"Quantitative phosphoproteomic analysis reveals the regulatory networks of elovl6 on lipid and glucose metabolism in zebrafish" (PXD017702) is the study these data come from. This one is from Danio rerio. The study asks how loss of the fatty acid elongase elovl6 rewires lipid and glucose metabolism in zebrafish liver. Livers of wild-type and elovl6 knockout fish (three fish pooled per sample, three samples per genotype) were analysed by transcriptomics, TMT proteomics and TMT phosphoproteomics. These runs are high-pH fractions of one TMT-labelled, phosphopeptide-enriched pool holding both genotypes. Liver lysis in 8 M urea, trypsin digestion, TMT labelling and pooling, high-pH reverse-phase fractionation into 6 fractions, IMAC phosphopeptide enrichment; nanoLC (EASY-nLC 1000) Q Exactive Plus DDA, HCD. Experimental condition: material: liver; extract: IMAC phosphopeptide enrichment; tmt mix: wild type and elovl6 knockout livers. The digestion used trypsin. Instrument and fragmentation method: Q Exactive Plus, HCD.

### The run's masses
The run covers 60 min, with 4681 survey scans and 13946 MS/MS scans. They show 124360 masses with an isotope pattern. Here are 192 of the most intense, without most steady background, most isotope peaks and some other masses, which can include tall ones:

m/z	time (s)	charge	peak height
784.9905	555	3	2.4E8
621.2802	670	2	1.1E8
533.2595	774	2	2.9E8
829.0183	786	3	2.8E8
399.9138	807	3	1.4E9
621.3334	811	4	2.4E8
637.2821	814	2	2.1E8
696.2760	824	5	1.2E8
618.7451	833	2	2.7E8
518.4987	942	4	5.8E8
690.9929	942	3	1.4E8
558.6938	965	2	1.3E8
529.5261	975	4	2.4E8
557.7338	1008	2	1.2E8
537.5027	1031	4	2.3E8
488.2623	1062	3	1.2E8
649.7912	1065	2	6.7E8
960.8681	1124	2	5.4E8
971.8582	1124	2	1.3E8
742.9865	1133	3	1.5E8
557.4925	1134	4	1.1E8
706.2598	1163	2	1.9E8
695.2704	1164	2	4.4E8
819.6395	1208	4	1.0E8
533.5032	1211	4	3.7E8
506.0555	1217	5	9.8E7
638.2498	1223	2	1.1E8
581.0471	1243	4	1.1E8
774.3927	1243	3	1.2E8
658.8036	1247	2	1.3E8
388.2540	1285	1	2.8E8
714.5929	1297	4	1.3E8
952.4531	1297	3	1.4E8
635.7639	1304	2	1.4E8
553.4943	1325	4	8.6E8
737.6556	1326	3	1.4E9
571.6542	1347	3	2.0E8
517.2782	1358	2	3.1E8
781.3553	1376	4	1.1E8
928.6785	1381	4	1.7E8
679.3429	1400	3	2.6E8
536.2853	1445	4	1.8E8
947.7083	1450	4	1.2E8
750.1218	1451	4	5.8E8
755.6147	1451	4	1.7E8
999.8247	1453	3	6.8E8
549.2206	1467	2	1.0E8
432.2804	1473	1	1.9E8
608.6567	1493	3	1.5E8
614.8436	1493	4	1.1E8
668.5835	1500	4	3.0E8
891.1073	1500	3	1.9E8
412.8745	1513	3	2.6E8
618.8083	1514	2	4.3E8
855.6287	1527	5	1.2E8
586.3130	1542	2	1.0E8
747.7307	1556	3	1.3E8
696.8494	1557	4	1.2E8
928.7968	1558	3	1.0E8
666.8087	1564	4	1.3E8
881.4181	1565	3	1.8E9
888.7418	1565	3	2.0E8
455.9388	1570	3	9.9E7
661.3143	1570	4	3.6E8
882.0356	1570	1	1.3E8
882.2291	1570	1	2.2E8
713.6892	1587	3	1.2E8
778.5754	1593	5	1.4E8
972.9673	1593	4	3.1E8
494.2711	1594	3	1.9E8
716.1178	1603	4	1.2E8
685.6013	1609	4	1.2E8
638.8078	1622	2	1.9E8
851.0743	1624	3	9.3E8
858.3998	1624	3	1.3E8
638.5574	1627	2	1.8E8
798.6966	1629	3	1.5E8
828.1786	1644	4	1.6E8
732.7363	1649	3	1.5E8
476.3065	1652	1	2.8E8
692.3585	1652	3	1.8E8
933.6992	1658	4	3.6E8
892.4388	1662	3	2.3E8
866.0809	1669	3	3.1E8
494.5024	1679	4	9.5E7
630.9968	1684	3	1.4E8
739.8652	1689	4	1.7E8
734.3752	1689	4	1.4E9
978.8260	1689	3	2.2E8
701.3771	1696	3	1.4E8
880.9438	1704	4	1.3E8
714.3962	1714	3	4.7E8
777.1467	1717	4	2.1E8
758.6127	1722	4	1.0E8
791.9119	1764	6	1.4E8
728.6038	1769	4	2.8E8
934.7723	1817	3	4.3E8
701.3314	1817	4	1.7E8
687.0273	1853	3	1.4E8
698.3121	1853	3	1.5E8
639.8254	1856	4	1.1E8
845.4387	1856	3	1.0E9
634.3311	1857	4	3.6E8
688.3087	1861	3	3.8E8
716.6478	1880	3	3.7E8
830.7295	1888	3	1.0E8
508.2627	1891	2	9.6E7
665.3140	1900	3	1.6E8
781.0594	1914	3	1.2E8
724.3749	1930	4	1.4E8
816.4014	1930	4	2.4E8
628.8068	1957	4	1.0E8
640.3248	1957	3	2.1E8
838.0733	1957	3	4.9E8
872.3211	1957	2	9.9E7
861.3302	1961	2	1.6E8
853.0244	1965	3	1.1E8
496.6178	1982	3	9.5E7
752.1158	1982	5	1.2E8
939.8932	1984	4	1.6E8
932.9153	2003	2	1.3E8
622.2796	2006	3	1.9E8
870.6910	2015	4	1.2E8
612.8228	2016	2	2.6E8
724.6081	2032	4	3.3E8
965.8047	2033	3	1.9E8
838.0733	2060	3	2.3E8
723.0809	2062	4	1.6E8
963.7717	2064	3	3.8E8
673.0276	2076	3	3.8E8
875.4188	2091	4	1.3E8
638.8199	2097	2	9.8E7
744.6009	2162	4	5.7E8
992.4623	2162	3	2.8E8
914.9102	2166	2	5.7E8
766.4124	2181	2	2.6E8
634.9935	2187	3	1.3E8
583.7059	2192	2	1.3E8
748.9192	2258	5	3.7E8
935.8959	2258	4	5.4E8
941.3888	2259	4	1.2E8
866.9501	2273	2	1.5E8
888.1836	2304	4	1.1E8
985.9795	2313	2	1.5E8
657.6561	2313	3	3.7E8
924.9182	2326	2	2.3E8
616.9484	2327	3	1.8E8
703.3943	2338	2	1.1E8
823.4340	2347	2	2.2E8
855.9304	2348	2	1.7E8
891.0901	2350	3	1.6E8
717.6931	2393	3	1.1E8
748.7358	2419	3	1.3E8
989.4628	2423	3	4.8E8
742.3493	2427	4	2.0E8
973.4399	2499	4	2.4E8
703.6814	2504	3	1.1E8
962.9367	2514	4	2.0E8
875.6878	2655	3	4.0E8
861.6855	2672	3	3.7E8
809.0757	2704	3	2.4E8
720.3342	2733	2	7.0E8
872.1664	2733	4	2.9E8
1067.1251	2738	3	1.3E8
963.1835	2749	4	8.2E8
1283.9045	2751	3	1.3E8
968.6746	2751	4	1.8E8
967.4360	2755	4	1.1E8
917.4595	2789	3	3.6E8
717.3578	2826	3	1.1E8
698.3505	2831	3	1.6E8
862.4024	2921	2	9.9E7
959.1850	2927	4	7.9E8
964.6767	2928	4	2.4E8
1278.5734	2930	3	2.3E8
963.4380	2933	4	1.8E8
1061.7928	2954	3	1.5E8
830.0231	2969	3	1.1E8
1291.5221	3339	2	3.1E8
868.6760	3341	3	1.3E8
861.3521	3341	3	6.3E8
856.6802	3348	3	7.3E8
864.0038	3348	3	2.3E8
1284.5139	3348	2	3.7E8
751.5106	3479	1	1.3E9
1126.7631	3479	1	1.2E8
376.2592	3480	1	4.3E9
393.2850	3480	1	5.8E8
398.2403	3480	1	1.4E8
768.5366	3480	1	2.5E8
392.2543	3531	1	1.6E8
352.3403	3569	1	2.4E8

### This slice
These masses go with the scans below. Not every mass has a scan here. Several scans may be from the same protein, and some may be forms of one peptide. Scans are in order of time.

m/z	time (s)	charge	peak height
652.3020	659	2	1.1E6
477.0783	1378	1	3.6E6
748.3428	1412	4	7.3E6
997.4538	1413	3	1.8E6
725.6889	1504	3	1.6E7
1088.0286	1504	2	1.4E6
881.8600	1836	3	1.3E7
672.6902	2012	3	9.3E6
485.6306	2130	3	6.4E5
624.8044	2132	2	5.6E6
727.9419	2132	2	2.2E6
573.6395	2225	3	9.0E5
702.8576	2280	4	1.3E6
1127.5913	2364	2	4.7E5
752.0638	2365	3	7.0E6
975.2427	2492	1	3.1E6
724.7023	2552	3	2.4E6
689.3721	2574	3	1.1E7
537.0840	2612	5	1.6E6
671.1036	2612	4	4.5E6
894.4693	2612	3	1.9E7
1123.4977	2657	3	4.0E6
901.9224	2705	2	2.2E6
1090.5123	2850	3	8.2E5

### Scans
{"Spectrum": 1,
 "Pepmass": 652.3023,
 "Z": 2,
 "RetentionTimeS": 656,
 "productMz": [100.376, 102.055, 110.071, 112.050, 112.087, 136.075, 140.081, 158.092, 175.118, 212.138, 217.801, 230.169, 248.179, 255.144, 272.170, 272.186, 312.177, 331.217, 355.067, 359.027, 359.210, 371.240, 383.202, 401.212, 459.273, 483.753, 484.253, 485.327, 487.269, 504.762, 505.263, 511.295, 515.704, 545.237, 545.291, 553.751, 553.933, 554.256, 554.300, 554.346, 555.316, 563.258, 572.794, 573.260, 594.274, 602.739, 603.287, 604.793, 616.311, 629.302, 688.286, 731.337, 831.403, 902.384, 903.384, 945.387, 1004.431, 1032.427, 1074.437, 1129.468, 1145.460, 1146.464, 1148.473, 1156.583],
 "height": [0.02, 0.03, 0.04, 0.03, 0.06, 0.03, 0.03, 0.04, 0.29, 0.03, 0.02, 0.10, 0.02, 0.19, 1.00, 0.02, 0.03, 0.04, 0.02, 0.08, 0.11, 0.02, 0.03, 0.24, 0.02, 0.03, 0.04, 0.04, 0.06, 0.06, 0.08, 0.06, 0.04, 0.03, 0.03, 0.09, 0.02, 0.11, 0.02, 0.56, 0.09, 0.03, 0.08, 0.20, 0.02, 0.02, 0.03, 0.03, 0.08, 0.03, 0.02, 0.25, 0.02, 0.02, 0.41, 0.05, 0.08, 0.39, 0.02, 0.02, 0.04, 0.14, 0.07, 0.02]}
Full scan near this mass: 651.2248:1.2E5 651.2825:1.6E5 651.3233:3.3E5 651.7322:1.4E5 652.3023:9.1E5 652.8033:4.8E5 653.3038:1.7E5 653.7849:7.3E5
Best hit: [TMT6plex]-EQEDGDEPR
Certainty: secure, 99%
Also possible: none
Protein: Reticulophagy regulator 2 isoform X1 (retreg2, A0A8M2B745)
Labelled peaks:
immonium E: 102.055
immonium R-NH3: 112.087
y1-NH3+: 158.092
y1+: 175.118
whole tag: 230.169
y2-NH3+: 255.144
y2+: 272.170
a1+: 331.217
b1+: 359.210
y3-H2O+: 383.202
y3+: 401.212
a2+: 459.273
b2+: 487.269
y5+: 573.260
b3+: 616.311
y6+: 688.286
b4+: 731.337
b6+: 903.384
y8+: 945.387
a7+: 1004.431
b7+: 1032.427

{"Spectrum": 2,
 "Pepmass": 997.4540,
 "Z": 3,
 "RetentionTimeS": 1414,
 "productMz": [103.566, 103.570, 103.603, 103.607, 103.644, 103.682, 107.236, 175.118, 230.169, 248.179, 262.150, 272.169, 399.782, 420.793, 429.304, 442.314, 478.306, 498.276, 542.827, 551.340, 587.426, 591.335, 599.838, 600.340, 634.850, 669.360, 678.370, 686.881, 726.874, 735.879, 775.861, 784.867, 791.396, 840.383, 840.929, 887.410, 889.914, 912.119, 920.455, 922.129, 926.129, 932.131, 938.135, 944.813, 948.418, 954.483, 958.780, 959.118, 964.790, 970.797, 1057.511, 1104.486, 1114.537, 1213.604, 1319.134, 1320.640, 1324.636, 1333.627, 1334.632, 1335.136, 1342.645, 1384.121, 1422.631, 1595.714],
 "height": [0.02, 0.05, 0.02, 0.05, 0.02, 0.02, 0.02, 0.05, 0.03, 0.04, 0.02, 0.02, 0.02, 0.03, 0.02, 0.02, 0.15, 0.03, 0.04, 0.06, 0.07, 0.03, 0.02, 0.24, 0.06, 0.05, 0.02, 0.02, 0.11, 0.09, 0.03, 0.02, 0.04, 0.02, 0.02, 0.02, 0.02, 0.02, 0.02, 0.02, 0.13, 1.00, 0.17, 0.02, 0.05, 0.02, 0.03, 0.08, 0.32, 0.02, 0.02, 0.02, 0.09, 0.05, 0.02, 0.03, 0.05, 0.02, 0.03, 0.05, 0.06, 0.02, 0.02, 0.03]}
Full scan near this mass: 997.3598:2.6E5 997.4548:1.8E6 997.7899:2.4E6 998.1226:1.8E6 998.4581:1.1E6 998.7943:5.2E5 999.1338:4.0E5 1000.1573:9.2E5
Best hit: [TMT6plex]-K[TMT6plex]PRDEDS[Phospho]S[Phospho]DEVGGLTC[Carbamidomethyl]QHVSR
Certainty: secure, 99%
Also possible: none
Protein: Ubiquitin carboxyl-terminal hydrolase 45 (usp45, E9QG68)
Labelled peaks:
y1+: 175.118
whole tag: 230.169
y2+: 262.150
b3++: 420.793
b4++: 478.306
y4+: 498.276
b5++: 542.827
b1+: 587.426
b6-H2O++: 591.335
b6++: 600.340
b7-H3PO4++: 634.850
b9-H3PO4++: 775.861
b10-H3PO4++: 840.383
y7+: 887.410
b11-H3PO4++: 889.914
precursor-H3PO4+++: 964.790
y9+: 1057.511
y10+: 1114.537
y11+: 1213.604
y12-H2O+: 1324.636
y12+: 1342.645

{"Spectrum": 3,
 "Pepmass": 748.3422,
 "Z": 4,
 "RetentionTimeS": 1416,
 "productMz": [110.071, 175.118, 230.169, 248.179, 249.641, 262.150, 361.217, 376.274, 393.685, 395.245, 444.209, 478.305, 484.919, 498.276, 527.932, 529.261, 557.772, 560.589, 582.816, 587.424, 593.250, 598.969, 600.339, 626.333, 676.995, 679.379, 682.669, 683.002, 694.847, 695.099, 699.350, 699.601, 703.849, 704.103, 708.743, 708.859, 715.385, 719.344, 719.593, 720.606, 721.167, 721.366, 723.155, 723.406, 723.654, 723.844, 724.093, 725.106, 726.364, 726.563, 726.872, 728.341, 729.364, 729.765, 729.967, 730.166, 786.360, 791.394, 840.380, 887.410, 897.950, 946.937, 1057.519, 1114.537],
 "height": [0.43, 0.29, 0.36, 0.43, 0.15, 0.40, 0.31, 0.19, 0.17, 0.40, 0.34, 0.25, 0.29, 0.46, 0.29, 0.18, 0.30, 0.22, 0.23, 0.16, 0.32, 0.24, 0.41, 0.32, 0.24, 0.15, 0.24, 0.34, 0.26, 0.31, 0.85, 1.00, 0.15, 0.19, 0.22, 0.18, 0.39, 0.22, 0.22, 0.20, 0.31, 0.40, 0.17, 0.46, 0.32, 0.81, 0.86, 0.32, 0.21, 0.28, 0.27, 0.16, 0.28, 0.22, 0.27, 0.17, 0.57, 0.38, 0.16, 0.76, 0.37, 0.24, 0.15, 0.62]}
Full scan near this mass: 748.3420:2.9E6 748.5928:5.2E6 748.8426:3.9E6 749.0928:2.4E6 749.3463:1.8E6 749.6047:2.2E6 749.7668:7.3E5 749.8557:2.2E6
Same neutral mass as scan 2, in a different charge state and at about the same time. The peaks in common include scan 2's b4++, b6++, y1+, y2+, y4+, y7+, y9+ and y10+.
Best hit: [TMT6plex]-K[TMT6plex]PRDEDS[Phospho]S[Phospho]DEVGGLTC[Carbamidomethyl]QHVSR
Certainty: secure, 99%
Also possible: none
Protein: Ubiquitin carboxyl-terminal hydrolase 45 (usp45, E9QG68)
Labelled peaks:
immonium H: 110.071
y1+: 175.118
whole tag: 230.169
y4++: 249.641
y2+: 262.150
y3+: 361.217
y6++: 393.685
y7++: 444.209
b4++: 478.305
y4+: 498.276
y9++: 529.261
y10++: 557.772
b1+: 587.424
b10+++: 593.250
b6++: 600.339
y5+: 626.333
precursor-H3PO4++++: 723.844
precursor-H3PO4++++ isotope: 724.093
y6+: 786.360
b10-H3PO4++: 840.380
y7+: 887.410
b13-H3PO4++: 946.937
y9+: 1057.519
y10+: 1114.537

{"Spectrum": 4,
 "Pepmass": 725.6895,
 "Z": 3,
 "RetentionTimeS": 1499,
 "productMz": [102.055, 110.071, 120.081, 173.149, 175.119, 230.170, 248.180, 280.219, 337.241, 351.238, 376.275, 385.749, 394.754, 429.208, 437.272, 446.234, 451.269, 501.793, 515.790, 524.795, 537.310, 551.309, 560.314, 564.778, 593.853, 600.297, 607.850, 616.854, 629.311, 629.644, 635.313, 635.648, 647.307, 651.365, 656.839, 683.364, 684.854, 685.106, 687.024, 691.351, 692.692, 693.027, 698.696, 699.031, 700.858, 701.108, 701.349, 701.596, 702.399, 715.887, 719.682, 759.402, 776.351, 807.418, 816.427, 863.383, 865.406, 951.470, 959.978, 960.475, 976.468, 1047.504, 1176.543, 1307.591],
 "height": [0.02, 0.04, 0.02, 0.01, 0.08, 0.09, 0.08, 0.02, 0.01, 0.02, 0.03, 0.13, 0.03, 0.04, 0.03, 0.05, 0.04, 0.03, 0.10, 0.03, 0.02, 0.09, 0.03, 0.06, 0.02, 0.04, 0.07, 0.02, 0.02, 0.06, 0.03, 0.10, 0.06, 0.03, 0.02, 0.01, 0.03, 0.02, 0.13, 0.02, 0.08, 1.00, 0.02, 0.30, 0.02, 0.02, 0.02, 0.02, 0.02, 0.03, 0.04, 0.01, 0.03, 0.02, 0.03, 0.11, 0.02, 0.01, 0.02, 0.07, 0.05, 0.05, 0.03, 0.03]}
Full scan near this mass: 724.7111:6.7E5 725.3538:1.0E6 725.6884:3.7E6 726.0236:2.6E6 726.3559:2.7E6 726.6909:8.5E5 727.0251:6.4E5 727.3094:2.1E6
Best hit: [TMT6plex]-K[TMT6plex]GGS[Phospho]MEALSESNPSSR
Certainty: secure, 99%
Also possible: none
Protein: Inositol hexakisphosphate and diphosphoinositol-pentakisphosphate kinase 1 isoform X1 (ppip5k1b, A0AC58IY18)
Labelled peaks:
immonium E: 102.055
y1+: 175.119
whole tag: 230.170
b3++: 351.238
b4-H3PO4++: 385.749
y4-NH3+: 429.208
y4+: 446.234
b5-H3PO4++: 451.269
b6-H3PO4++: 515.790
b7-H3PO4++: 551.309
b6++: 564.778
b7++: 600.297
b8-H3PO4++: 607.850
y6+: 647.307
b9-H3PO4++: 651.365
b8++: 656.839
b9-H2O++: 691.351
precursor-H3PO4+++: 693.027
b10-H3PO4++: 715.887
precursor-H2O+++: 719.682
b11-H3PO4++: 759.402
y7+: 776.351
b12-H3PO4++: 816.427
y8+: 863.383
b12++: 865.406
y9+: 976.468
y10+: 1047.504
y11+: 1176.543
y12+: 1307.591

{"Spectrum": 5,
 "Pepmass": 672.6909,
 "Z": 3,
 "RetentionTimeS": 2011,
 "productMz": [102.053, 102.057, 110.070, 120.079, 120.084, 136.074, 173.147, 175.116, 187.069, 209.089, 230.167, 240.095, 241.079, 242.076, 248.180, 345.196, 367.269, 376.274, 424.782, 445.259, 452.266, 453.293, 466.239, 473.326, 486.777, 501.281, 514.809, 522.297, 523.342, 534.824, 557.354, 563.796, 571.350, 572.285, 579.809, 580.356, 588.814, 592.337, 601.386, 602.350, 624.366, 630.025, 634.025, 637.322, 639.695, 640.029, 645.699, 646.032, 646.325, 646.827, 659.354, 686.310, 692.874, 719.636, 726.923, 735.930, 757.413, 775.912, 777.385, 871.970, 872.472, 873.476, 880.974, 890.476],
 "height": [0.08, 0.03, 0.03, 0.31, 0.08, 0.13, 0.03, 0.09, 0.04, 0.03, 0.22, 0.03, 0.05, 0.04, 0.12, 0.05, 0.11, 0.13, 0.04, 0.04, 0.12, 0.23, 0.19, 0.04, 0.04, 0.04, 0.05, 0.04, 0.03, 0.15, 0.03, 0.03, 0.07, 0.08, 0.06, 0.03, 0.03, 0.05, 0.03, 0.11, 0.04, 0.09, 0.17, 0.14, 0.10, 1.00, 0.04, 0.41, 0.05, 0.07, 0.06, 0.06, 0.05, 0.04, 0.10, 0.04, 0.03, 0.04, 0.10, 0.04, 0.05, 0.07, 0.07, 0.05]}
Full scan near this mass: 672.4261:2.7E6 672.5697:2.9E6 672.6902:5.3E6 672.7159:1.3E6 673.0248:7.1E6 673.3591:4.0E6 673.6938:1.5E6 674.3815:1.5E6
Best hit: [TMT6plex]-DASS[Phospho]VK[TMT6plex]LPVDQYR
Certainty: uncertain, 60%
Also possible: [TMT6plex]-DAS[Phospho]SVK[TMT6plex]LPVDQYR, outside chance, 35%
Protein: Triple QxxK/R motif-containing protein (triqk, A5WVU9)
Labelled peaks (first sequence):
immonium Y: 136.074
y1+: 175.116
whole tag: 230.167
b1+: 345.196
y3+: 466.239
b6-H3PO4++: 514.809
b6++: 563.796
b7-H3PO4++: 571.350
b4-H3PO4+: 572.285
y8++: 624.366
precursor-H3PO4+++: 640.029
b10-H3PO4++: 726.923
b10++: 775.912
y6+: 777.385
y7+: 890.476

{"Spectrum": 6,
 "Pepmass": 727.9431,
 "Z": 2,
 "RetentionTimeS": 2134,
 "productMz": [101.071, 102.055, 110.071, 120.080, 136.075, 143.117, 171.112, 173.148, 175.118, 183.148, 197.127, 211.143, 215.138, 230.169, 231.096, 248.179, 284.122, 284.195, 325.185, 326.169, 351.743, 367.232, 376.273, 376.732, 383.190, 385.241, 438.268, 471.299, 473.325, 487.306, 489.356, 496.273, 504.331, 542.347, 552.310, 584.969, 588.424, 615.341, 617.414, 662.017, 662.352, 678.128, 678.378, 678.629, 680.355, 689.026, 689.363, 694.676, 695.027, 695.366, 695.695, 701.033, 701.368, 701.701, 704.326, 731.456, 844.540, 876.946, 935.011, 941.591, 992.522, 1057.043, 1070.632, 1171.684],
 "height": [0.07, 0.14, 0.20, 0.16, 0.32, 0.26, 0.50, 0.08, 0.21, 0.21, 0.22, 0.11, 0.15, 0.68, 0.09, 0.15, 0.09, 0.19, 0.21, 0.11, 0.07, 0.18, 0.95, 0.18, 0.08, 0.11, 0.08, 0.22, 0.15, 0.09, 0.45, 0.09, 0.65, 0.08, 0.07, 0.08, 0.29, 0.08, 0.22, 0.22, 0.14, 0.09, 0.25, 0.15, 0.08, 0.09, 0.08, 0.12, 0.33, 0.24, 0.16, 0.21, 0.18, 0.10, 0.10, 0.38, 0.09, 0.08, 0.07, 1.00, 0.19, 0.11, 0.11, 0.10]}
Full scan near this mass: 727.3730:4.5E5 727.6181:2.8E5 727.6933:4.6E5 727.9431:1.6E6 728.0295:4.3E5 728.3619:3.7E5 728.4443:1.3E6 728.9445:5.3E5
Best hit: AVLTEPINIQK[TMT6plex]
Certainty: secure, 99%
Also possible: none
Protein: Inositol hexakisphosphate and diphosphoinositol-pentakisphosphate kinase 1 isoform X1 (ppip5k1b, A0AC58IY18)
Labelled peaks:
immonium Q: 101.071
immonium E: 102.055
a2+: 143.117
b2+: 171.112
whole tag: 230.169
b3+: 284.195
internal PIN: 325.185
b4-H2O+: 367.232
y1+: 376.273
b4+: 385.241
internal PINI: 438.268
y6++: 471.299
y2-NH3+: 487.306
b5-H2O+: 496.273
y2+: 504.331
y3+: 617.414
y4+: 731.456
y5+: 844.540
y6+: 941.591
y7+: 1070.632
y8+: 1171.684

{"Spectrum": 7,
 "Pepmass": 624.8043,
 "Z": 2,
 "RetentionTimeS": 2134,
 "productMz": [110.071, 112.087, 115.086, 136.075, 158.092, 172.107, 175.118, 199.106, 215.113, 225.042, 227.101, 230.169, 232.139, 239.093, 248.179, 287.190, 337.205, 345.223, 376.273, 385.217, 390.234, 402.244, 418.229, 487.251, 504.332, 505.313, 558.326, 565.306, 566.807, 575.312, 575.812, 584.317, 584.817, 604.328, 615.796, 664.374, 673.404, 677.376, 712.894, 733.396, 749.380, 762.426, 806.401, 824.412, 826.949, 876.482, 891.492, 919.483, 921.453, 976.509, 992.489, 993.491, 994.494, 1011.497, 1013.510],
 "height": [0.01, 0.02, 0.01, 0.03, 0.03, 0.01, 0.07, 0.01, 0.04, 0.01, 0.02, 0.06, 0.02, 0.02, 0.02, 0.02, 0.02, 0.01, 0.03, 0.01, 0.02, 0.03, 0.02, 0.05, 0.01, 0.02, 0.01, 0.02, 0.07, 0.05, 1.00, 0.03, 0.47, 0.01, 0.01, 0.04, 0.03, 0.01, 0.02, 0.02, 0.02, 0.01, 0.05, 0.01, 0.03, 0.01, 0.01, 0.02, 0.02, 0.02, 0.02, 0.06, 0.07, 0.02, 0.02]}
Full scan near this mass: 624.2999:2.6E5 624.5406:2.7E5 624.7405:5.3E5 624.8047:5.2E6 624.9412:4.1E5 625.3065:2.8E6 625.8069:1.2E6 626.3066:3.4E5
Best hit: [TMT6plex]-GMS[Phospho]VYGLGR
Certainty: secure, 99%
Also possible: none
Protein: Calponin (cnn3b, Q32PU2)
Labelled peaks:
immonium R-NH3: 112.087
immonium Y: 136.075
y1-NH3+: 158.092
y1+: 175.118
y2-NH3+: 215.113
whole tag: 230.169
y2+: 232.139
b1+: 287.190
y3+: 345.223
y4-NH3+: 385.217
a2+: 390.234
y4+: 402.244
b2+: 418.229
b3-H3PO4+: 487.251
y5+: 565.306
precursor-H3PO4++: 575.812
precursor-H2O++: 615.796
y6+: 664.374
y7-H3PO4+: 733.396
b5-H3PO4+: 749.380
b6-H3PO4+: 806.401
b7-H3PO4+: 919.483
b8-H3PO4+: 976.509

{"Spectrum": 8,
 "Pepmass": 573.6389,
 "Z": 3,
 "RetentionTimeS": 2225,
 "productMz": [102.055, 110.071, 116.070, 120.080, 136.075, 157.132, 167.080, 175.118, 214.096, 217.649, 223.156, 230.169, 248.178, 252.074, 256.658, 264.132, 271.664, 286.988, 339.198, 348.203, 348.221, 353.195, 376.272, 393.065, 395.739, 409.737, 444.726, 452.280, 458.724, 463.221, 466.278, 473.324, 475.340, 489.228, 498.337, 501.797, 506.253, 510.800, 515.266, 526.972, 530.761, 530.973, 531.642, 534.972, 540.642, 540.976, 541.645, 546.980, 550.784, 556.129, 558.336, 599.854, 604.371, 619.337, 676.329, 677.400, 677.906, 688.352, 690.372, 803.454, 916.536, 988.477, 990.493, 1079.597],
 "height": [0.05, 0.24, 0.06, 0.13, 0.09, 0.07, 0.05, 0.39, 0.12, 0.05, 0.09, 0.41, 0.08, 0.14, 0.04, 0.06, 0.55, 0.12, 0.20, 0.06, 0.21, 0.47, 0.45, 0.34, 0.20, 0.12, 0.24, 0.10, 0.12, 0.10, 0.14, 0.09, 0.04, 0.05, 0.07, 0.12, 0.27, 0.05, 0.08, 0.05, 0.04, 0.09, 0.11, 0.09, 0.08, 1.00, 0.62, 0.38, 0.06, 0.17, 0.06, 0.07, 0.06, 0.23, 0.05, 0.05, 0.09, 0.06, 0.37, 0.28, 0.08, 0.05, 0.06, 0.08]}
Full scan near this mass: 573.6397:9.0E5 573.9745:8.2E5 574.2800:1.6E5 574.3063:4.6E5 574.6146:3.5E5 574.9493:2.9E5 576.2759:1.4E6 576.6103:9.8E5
Best hit: [TMT6plex]-RSS[Phospho]YLLAITTER
Certainty: favoured, 80%
Also possible: [TMT6plex]-RS[Phospho]SYLLAITTER, outside chance, 15%
Protein: Rho GTPase-activating protein 23 isoform X1 (arhgap23a, A0A8M1RNB3)
Labelled peaks (first sequence):
immonium E: 102.055
immonium Y: 136.075
y1+: 175.118
whole tag: 230.169
b3-H3PO4++: 271.664
b4-H3PO4++: 353.195
b5-H3PO4++: 409.737
b5++: 458.724
b6-H3PO4++: 466.278
y4-NH3+: 489.228
b7-H3PO4++: 501.797
y4+: 506.253
b6++: 515.266
precursor-H3PO4+++: 540.976
b7++: 550.784
b8-H3PO4++: 558.336
y5+: 619.337
y6+: 690.372
y7+: 803.454
y8+: 916.536
y9+: 1079.597

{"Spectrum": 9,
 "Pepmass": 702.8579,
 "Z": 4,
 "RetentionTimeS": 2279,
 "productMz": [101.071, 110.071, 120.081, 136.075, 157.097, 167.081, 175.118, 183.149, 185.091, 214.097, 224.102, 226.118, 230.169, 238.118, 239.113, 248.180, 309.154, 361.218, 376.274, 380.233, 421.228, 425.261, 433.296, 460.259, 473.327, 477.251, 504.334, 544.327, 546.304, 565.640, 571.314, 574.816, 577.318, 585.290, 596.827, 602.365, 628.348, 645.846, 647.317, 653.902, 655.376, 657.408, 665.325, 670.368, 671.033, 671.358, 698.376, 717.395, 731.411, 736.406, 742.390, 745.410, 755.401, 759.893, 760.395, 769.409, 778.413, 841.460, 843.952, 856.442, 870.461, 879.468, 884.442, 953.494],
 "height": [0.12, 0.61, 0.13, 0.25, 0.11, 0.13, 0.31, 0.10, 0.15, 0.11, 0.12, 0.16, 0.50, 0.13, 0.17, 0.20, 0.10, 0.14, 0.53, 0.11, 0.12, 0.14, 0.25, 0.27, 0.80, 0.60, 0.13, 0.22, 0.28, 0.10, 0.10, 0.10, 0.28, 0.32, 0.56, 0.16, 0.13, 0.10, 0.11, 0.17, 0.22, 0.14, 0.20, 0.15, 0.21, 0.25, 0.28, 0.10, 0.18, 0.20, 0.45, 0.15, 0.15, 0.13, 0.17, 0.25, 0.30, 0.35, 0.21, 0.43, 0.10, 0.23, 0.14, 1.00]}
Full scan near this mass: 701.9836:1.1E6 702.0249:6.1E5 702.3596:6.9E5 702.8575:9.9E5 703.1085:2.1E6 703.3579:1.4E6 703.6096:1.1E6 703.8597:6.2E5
Best hit: [TMT6plex]-TEPANVIHTPLSQS[Phospho]APSALC[Carbamidomethyl]HIR
Certainty: uncertain, 55%
Also possible: [TMT6plex]-TEPANVIHTPLS[Phospho]QSAPSALC[Carbamidomethyl]HIR, uncertain, 40%
Protein: Zinc finger protein 704 isoform X1 (slc2a4rg, A0A8M2B8U4)
Labelled peaks (first sequence):
immonium Q: 101.071
immonium H: 110.071
internal PS-CO: 157.097
internal PS-H2O: 167.081
y1+: 175.118
internal PS: 185.091
whole tag: 230.169
internal HT: 239.113
y3+: 425.261
b2+: 460.259
y8++: 477.251
b8++: 546.304
y4+: 585.290
b9++: 596.827
b4+: 628.348
y5+: 698.376
b12-H2O++: 736.406
b5+: 742.390
b12++: 745.410
y14-H3PO4++: 759.893
y14-H3PO4++ isotope: 760.395
y6+: 769.409
b6+: 841.460
b14-H3PO4++: 843.952
y7+: 856.442
b15-H3PO4++: 879.468
y8+: 953.494

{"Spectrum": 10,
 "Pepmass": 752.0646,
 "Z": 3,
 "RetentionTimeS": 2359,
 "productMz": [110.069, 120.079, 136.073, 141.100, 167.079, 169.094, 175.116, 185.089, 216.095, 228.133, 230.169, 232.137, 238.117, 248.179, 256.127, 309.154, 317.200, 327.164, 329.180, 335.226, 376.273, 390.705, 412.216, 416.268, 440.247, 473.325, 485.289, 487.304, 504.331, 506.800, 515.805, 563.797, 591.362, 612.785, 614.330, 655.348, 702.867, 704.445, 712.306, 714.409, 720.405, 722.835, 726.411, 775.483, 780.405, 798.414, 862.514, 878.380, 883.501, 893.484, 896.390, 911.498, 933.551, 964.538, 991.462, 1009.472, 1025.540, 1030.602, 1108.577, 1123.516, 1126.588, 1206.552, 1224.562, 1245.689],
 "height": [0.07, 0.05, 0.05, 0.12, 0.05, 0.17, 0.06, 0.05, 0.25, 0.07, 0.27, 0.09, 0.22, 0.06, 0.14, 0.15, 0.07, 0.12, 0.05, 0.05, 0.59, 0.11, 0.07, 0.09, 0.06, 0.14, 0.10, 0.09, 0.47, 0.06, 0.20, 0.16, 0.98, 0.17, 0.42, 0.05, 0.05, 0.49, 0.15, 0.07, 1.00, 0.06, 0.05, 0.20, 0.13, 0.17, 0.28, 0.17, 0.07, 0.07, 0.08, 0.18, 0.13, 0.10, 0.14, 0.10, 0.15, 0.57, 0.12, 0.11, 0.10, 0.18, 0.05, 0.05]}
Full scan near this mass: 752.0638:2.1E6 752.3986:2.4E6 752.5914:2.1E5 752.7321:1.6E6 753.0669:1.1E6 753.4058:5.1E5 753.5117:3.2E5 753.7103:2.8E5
Best hit: [TMT6plex]-SVS[Phospho]EPSINTPASALSQK[TMT6plex]
Certainty: secure, 99%
Also possible: none
Protein: MICAL-like protein 1 isoform X1 (micall1a, A0ACD6B5P6)
Labelled peaks:
internal PA-CO: 141.100
internal PS-H2O: 167.079
internal PA: 169.094
internal PS: 185.089
internal NT: 216.095
internal IN: 228.133
whole tag: 230.169
internal PAS-H2O: 238.117
internal PAS: 256.127
b1+: 317.200
internal PASA: 327.164
internal INT: 329.180
y1+: 376.273
internal PSIN: 412.216
b2+: 416.268
internal PASAL: 440.247
b3-H3PO4+: 485.289
y2-NH3+: 487.304
y2+: 504.331
y8-H2O++: 506.800
y8++: 515.805
y3+: 591.362
b4-H3PO4+: 614.330
y4+: 704.445
b4+: 712.306
y5+: 775.483
b6-H3PO4+: 798.414
y6+: 862.514
b6-H2O+: 878.380
b6+: 896.390
b7-H3PO4+: 911.498
y7+: 933.551
b7-H2O+: 991.462
b7+: 1009.472
b8-H3PO4+: 1025.540
y8+: 1030.602
b8+: 1123.516
b9-H3PO4+: 1126.588
b9-H2O+: 1206.552
b9+: 1224.562
y10+: 1245.689

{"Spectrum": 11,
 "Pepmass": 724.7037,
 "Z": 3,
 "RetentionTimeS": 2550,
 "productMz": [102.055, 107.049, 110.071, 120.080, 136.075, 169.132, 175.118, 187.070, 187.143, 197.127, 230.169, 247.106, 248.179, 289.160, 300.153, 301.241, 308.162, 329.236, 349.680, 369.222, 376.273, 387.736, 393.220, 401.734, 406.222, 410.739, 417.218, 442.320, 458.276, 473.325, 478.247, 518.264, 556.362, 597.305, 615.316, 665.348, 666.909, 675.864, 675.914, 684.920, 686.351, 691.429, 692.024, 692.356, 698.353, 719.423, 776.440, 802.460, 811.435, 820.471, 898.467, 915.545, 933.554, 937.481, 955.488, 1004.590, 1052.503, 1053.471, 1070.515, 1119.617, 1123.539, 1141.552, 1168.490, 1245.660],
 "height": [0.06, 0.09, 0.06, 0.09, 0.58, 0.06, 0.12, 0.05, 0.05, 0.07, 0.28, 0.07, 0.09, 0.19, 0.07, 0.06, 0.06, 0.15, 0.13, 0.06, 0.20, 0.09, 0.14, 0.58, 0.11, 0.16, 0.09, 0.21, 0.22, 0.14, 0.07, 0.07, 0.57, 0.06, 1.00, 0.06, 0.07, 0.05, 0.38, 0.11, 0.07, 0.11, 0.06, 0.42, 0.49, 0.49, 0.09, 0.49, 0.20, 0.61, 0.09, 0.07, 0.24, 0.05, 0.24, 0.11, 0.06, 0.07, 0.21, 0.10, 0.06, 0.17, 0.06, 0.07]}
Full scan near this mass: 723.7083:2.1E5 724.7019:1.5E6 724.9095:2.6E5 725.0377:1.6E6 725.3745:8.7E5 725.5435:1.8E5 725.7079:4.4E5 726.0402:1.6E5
Best hit: [TMT6plex]-VINYTLADGSLT[Phospho]PTQGGR
Certainty: secure, 99%
Also possible: none
Protein: TGF-beta-activated kinase 1 and MAP3K7-binding protein 1 isoform X1 (tab1, A0AC58JSX2)
Labelled peaks:
immonium Y: 136.075
y1+: 175.118
internal AD: 187.070
whole tag: 230.169
y3+: 289.160
internal LAD: 300.153
a1+: 301.241
y6++: 308.162
b1+: 329.236
y7-H3PO4++: 349.680
y8-H3PO4++: 406.222
y4+: 417.218
b2+: 442.320
y10-H3PO4++: 478.247
y5+: 518.264
b3+: 556.362
y6-H2O+: 597.305
y6+: 615.316
a4+: 691.429
y7-H3PO4+: 698.353
b4+: 719.423
b5-H2O+: 802.460
y8-H3PO4+: 811.435
b5+: 820.471
y9-H3PO4+: 898.467
b6-H2O+: 915.545
b6+: 933.554
y10-H3PO4+: 955.488
b7+: 1004.590
y10+: 1053.471
y11-H3PO4+: 1070.515
b8+: 1119.617
y12-H3PO4+: 1141.552
y11+: 1168.490
b10-H2O+: 1245.660

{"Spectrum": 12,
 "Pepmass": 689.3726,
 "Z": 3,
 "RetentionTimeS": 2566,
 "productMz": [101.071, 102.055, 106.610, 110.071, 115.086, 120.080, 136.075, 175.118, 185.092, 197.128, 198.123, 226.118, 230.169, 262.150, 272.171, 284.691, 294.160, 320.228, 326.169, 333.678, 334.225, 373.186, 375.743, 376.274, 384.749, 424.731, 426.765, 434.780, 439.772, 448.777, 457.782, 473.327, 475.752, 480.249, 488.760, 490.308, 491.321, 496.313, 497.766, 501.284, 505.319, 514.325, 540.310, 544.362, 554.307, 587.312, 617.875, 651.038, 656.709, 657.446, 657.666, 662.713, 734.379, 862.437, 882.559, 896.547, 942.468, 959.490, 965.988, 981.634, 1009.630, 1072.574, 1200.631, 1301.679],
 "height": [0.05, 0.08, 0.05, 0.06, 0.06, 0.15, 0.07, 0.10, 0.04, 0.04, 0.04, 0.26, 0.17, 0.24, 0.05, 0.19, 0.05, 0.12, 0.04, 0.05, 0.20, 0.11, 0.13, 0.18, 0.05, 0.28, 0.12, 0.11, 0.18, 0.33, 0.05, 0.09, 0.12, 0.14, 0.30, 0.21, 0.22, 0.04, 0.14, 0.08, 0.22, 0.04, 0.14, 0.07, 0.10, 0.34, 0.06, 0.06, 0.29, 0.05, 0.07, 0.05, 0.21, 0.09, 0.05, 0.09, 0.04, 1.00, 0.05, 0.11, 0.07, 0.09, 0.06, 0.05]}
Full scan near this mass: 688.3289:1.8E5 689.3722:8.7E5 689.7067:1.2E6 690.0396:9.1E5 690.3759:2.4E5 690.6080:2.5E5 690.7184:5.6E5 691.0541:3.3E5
Best hit: [TMT6plex]-RIS[Phospho]VTQIPQFPVESR
Certainty: secure, 99%
Also possible: none
Protein: Protein 4.1b isoform X1 (epb41b, A0AC58HFH4)
Labelled peaks:
immonium Q: 101.071
immonium E: 102.055
immonium F: 120.080
y1+: 175.118
internal PV: 197.128
internal PQ-CO: 198.123
internal PQ: 226.118
whole tag: 230.169
y2+: 262.150
b3-H3PO4++: 284.691
y5++: 294.160
internal PVE: 326.169
b3++: 333.678
b4-H3PO4++: 334.225
y3-H2O+: 373.186
b5-H3PO4++: 384.749
b5-H2O++: 424.731
b6-H3PO4++: 448.777
y8++: 480.249
b6-H2O++: 488.760
b6++: 497.766
b7-H3PO4++: 505.319
b7++: 554.307
y5+: 587.312
b9-H3PO4++: 617.875
precursor-H3PO4+++: 656.709
y6+: 734.379
y7+: 862.437
b6-H3PO4+: 896.547
y8-NH3+: 942.468
y8+: 959.490
b7-H3PO4+: 1009.630
y9+: 1072.574
y10+: 1200.631
y11+: 1301.679

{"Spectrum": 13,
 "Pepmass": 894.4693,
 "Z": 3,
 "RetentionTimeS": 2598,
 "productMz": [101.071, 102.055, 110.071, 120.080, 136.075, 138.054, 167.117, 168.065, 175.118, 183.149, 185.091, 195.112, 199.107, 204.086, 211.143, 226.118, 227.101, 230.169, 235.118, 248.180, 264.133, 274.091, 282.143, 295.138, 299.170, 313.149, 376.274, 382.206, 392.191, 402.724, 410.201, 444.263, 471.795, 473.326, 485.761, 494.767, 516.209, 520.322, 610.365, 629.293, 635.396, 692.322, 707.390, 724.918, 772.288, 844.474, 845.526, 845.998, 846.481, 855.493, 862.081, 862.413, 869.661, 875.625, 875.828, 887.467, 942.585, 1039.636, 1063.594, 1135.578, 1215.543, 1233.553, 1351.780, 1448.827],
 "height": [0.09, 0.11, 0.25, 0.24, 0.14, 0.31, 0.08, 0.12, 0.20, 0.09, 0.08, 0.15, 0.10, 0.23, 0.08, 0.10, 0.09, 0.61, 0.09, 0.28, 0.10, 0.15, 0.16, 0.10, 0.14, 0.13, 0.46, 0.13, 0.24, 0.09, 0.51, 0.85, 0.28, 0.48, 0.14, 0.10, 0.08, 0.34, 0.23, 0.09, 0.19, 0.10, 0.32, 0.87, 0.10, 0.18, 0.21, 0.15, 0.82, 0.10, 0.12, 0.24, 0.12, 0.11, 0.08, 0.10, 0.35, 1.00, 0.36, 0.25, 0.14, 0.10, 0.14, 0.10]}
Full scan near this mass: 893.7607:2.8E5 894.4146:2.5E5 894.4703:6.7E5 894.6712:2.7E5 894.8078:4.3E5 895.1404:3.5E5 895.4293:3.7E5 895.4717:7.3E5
Best hit: [TMT6plex]-VDPPS[Phospho]PTTEPPSQPPPLPLHIR
Certainty: probable, 90%
Also possible: none
Protein: Phosphatase and actin regulator 4 (phactr4a, A0AB13A991)
Labelled peaks:
immonium Q: 101.071
immonium E: 102.055
immonium H: 110.071
y1+: 175.118
whole tag: 230.169
internal PPS-H2O: 264.133
internal PPS: 282.143
internal PSQ-H2O: 295.138
internal PSQ: 313.149
internal PPSQ: 410.201
b2+: 444.263
y8++: 471.795
y9++: 520.322
y5+: 635.396
b5-H3PO4+: 707.390
y13++: 724.918
y7+: 845.526
y8+: 942.585
y9+: 1039.636
b9-H3PO4+: 1135.578
b9-H2O+: 1215.543
b9+: 1233.553
y12+: 1351.780
y13+: 1448.827

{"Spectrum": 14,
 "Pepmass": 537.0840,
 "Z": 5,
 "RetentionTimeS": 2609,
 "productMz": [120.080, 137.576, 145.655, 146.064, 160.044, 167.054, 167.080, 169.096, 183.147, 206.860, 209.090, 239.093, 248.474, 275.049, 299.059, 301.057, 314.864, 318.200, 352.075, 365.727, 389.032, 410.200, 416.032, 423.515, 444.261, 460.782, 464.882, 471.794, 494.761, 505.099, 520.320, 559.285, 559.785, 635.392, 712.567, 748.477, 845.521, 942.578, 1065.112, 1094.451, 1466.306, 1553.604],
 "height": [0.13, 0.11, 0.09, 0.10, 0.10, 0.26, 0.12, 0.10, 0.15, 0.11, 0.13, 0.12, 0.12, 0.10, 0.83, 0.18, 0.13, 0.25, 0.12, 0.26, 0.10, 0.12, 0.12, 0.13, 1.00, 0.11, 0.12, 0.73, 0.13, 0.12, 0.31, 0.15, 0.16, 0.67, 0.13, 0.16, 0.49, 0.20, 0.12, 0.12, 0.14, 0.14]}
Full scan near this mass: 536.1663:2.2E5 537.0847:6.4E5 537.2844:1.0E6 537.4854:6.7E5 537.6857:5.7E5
Same neutral mass as scan 13, at another charge and at about the same time. The peaks in common include that scan's b2+, y5+, y7+, y8+, y8++ and y9++.
Best hit: [TMT6plex]-VDPPS[Phospho]PTTEPPSQPPPLPLHIR
Certainty: favoured, 70%
Also possible: [TMT6plex]-VDPPSPTTEPPS[Phospho]QPPPLPLHIR, outside chance, 10%; [TMT6plex]-VDPPSPTT[Phospho]EPPSQPPPLPLHIR, outside chance, 5%; [TMT6plex]-VDPPSPT[Phospho]TEPPSQPPPLPLHIR, outside chance, 5%
Protein: Phosphatase and actin regulator 4 (phactr4a, A0AB13A991)
Labelled peaks (first sequence):
y8+++: 314.864
y5++: 318.200
internal PPSQ: 410.200
b2+: 444.261
y8++: 471.794
y9++: 520.320
y5+: 635.392
y6+: 748.477
y7+: 845.521
y8+: 942.578

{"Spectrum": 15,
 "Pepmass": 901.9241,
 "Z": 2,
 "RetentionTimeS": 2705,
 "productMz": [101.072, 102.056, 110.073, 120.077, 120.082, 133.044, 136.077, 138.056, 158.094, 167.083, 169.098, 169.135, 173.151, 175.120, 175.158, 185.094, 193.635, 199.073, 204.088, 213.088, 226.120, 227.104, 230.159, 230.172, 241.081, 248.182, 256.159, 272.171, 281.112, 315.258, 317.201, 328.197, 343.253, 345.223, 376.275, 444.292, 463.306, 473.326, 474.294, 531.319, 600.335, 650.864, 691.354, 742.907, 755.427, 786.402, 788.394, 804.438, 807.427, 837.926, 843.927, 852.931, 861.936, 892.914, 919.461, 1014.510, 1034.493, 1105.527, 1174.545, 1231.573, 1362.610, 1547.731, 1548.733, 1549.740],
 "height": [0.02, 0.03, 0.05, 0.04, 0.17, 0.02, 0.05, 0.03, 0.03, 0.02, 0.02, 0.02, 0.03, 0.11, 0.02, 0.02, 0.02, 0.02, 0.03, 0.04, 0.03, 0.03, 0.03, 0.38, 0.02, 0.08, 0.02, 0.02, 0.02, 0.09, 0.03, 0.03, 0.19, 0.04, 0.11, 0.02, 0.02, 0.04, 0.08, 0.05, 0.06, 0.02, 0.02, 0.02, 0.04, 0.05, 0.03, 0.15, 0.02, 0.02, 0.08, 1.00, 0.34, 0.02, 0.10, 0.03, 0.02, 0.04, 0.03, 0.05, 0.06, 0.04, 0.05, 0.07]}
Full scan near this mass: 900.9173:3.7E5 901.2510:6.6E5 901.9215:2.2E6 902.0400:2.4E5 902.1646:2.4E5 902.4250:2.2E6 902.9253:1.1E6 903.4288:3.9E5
Best hit: [TMT6plex]-LMGS[Phospho]ADDLC[Carbamidomethyl]SVGLR
Certainty: secure, 99%
Also possible: none
Protein: Rho GTPase-activating protein 23 isoform X1 (arhgap23a, A0A8M1RNB3)
Labelled peaks:
immonium C(cam): 133.044
y1-NH3+: 158.094
y1+: 175.120
whole tag: 230.172
a1+: 315.258
y3-NH3+: 328.197
b1+: 343.253
y3+: 345.223
y4+: 444.292
b2+: 474.294
b3+: 531.319
b4-H3PO4+: 600.335
y6+: 691.354
b6-H3PO4+: 786.402
y7+: 804.438
precursor-H3PO4++: 852.931
precursor-H2O++: 892.914
y8+: 919.461
b8-H3PO4+: 1014.510
y9+: 1034.493
y10+: 1105.527
b9-H3PO4+: 1174.545
y12-H3PO4+: 1231.573
y13-H3PO4+: 1362.610

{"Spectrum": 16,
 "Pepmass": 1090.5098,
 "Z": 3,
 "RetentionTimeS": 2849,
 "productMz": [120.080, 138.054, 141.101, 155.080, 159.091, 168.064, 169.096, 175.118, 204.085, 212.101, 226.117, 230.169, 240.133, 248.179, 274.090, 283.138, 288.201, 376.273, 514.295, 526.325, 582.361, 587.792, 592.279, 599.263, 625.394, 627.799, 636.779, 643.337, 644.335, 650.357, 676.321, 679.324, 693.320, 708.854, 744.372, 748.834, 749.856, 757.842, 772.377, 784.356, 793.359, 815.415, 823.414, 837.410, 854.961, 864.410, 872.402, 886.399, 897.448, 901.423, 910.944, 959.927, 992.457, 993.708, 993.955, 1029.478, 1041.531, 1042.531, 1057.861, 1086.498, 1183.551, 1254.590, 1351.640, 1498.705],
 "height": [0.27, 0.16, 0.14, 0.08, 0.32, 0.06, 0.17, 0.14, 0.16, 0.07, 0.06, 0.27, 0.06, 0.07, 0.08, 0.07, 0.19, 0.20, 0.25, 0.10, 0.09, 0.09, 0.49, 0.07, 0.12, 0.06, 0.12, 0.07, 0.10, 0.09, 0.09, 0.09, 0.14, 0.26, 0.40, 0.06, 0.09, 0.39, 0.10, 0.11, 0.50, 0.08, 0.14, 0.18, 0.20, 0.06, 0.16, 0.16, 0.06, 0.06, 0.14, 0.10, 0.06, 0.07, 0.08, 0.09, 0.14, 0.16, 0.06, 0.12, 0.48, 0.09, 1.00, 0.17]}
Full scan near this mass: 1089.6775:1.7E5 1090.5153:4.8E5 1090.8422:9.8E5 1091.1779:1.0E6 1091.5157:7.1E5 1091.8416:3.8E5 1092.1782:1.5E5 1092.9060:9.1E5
Best hit: [TMT6plex]-RAS[Phospho]VSSC[Carbamidomethyl]SAGLEAWFPAPGGAEEEPELR
Certainty: uncertain, 55%
Also possible: [TMT6plex]-RASVS[Phospho]SC[Carbamidomethyl]SAGLEAWFPAPGGAEEEPELR, outside chance, 15%; [TMT6plex]-RASVSS[Phospho]C[Carbamidomethyl]SAGLEAWFPAPGGAEEEPELR, outside chance, 15%; [TMT6plex]-RASVSSC[Carbamidomethyl]S[Phospho]AGLEAWFPAPGGAEEEPELR, outside chance, 10%
Protein: Reticulophagy regulator 2 isoform X1 (retreg2, A0A8M2B745)
Labelled peaks (first sequence):
immonium F: 120.080
internal PA-CO: 141.101
internal PG: 155.080
immonium W: 159.091
internal PA: 169.096
y1+: 175.118
internal PGG: 212.101
internal APG: 226.117
whole tag: 230.169
internal APGG: 283.138
y2+: 288.201
y4+: 514.295
b3-H3PO4+: 526.325
b10-H3PO4++: 587.792
y11++: 592.279
b9-H2O++: 599.263
b4-H3PO4+: 625.394
y12++: 627.799
b10++: 636.779
y5+: 643.337
b11-H3PO4++: 644.335
y13++: 676.321
b11++: 693.320
b12-H3PO4++: 708.854
b13-H3PO4++: 744.372
b12-H2O++: 748.834
y14++: 749.856
b12++: 757.842
y6+: 772.377
b13-H2O++: 784.356
b13++: 793.359
b14-H3PO4++: 837.410
b14++: 886.399
y7+: 901.423
b15-H3PO4++: 910.944
b15++: 959.927
y9+: 1029.478
y10+: 1086.498
y11+: 1183.551
y12+: 1254.590
y13+: 1351.640
y14+: 1498.705

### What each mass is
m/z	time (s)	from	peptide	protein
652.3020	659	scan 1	[TMT6plex]-EQEDGDEPR	retreg2
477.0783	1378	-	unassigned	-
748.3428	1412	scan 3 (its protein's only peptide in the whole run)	[TMT6plex]-K[TMT6plex]PRDEDS[Phospho]S[Phospho]DEVGGLTC[Carbamidomethyl]QHVSR	usp45 (rests on one peptide)
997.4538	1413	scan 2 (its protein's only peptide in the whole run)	[TMT6plex]-K[TMT6plex]PRDEDS[Phospho]S[Phospho]DEVGGLTC[Carbamidomethyl]QHVSR	usp45 (rests on one peptide)
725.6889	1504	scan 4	[TMT6plex]-K[TMT6plex]GGS[Phospho]MEALSESNPSSR	ppip5k1b
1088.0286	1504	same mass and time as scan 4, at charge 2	[TMT6plex]-K[TMT6plex]GGS[Phospho]MEALSESNPSSR	ppip5k1b
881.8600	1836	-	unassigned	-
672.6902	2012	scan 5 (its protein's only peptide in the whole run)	[TMT6plex]-DASS[Phospho]VK[TMT6plex]LPVDQYR (site uncertain)	triqk (rests on one peptide)
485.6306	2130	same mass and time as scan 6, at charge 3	AVLTEPINIQK[TMT6plex]	ppip5k1b
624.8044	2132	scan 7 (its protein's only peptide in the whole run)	[TMT6plex]-GMS[Phospho]VYGLGR	cnn3b (rests on one peptide)
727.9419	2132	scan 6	AVLTEPINIQK[TMT6plex]	ppip5k1b
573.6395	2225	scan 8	[TMT6plex]-RSS[Phospho]YLLAITTER (site uncertain)	arhgap23a
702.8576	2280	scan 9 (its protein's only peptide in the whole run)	[TMT6plex]-TEPANVIHTPLSQS[Phospho]APSALC[Carbamidomethyl]HIR (site uncertain)	slc2a4rg (rests on one peptide)
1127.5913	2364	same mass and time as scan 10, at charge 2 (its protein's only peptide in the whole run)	[TMT6plex]-SVS[Phospho]EPSINTPASALSQK[TMT6plex]	micall1a (rests on one peptide)
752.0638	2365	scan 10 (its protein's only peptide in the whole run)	[TMT6plex]-SVS[Phospho]EPSINTPASALSQK[TMT6plex]	micall1a (rests on one peptide)
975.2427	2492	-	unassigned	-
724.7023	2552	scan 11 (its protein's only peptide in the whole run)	[TMT6plex]-VINYTLADGSLT[Phospho]PTQGGR	tab1 (rests on one peptide)
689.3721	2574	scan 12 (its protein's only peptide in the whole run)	[TMT6plex]-RIS[Phospho]VTQIPQFPVESR	epb41b (rests on one peptide)
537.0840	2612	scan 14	[TMT6plex]-VDPPS[Phospho]PTTEPPSQPPPLPLHIR (site uncertain)	phactr4a
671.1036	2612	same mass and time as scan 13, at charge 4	[TMT6plex]-VDPPS[Phospho]PTTEPPSQPPPLPLHIR	phactr4a
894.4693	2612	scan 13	[TMT6plex]-VDPPS[Phospho]PTTEPPSQPPPLPLHIR	phactr4a
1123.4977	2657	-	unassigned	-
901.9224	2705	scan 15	[TMT6plex]-LMGS[Phospho]ADDLC[Carbamidomethyl]SVGLR	arhgap23a
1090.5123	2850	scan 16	[TMT6plex]-RAS[Phospho]VSSC[Carbamidomethyl]SAGLEAWFPAPGGAEEEPELR (site uncertain)	retreg2

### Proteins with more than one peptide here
- Scans 1 and 16: 2 peptides of Reticulophagy regulator 2 isoform X1 (retreg2, A0A8M2B745). These scans cover residues 5-32 and 243-251 of its 546 residues.
- Scans 4 and 6: 2 peptides of Inositol hexakisphosphate and diphosphoinositol-pentakisphosphate kinase 1 isoform X1 (ppip5k1b, A0AC58IY18). These scans cover residues 962-972 and 981-996 of its 1187 residues.
- Scans 8 and 15: 2 peptides of Rho GTPase-activating protein 23 isoform X1 (arhgap23a, A0A8M1RNB3). These scans cover residues 864-875 and 1754-1767 of its 1845 residues.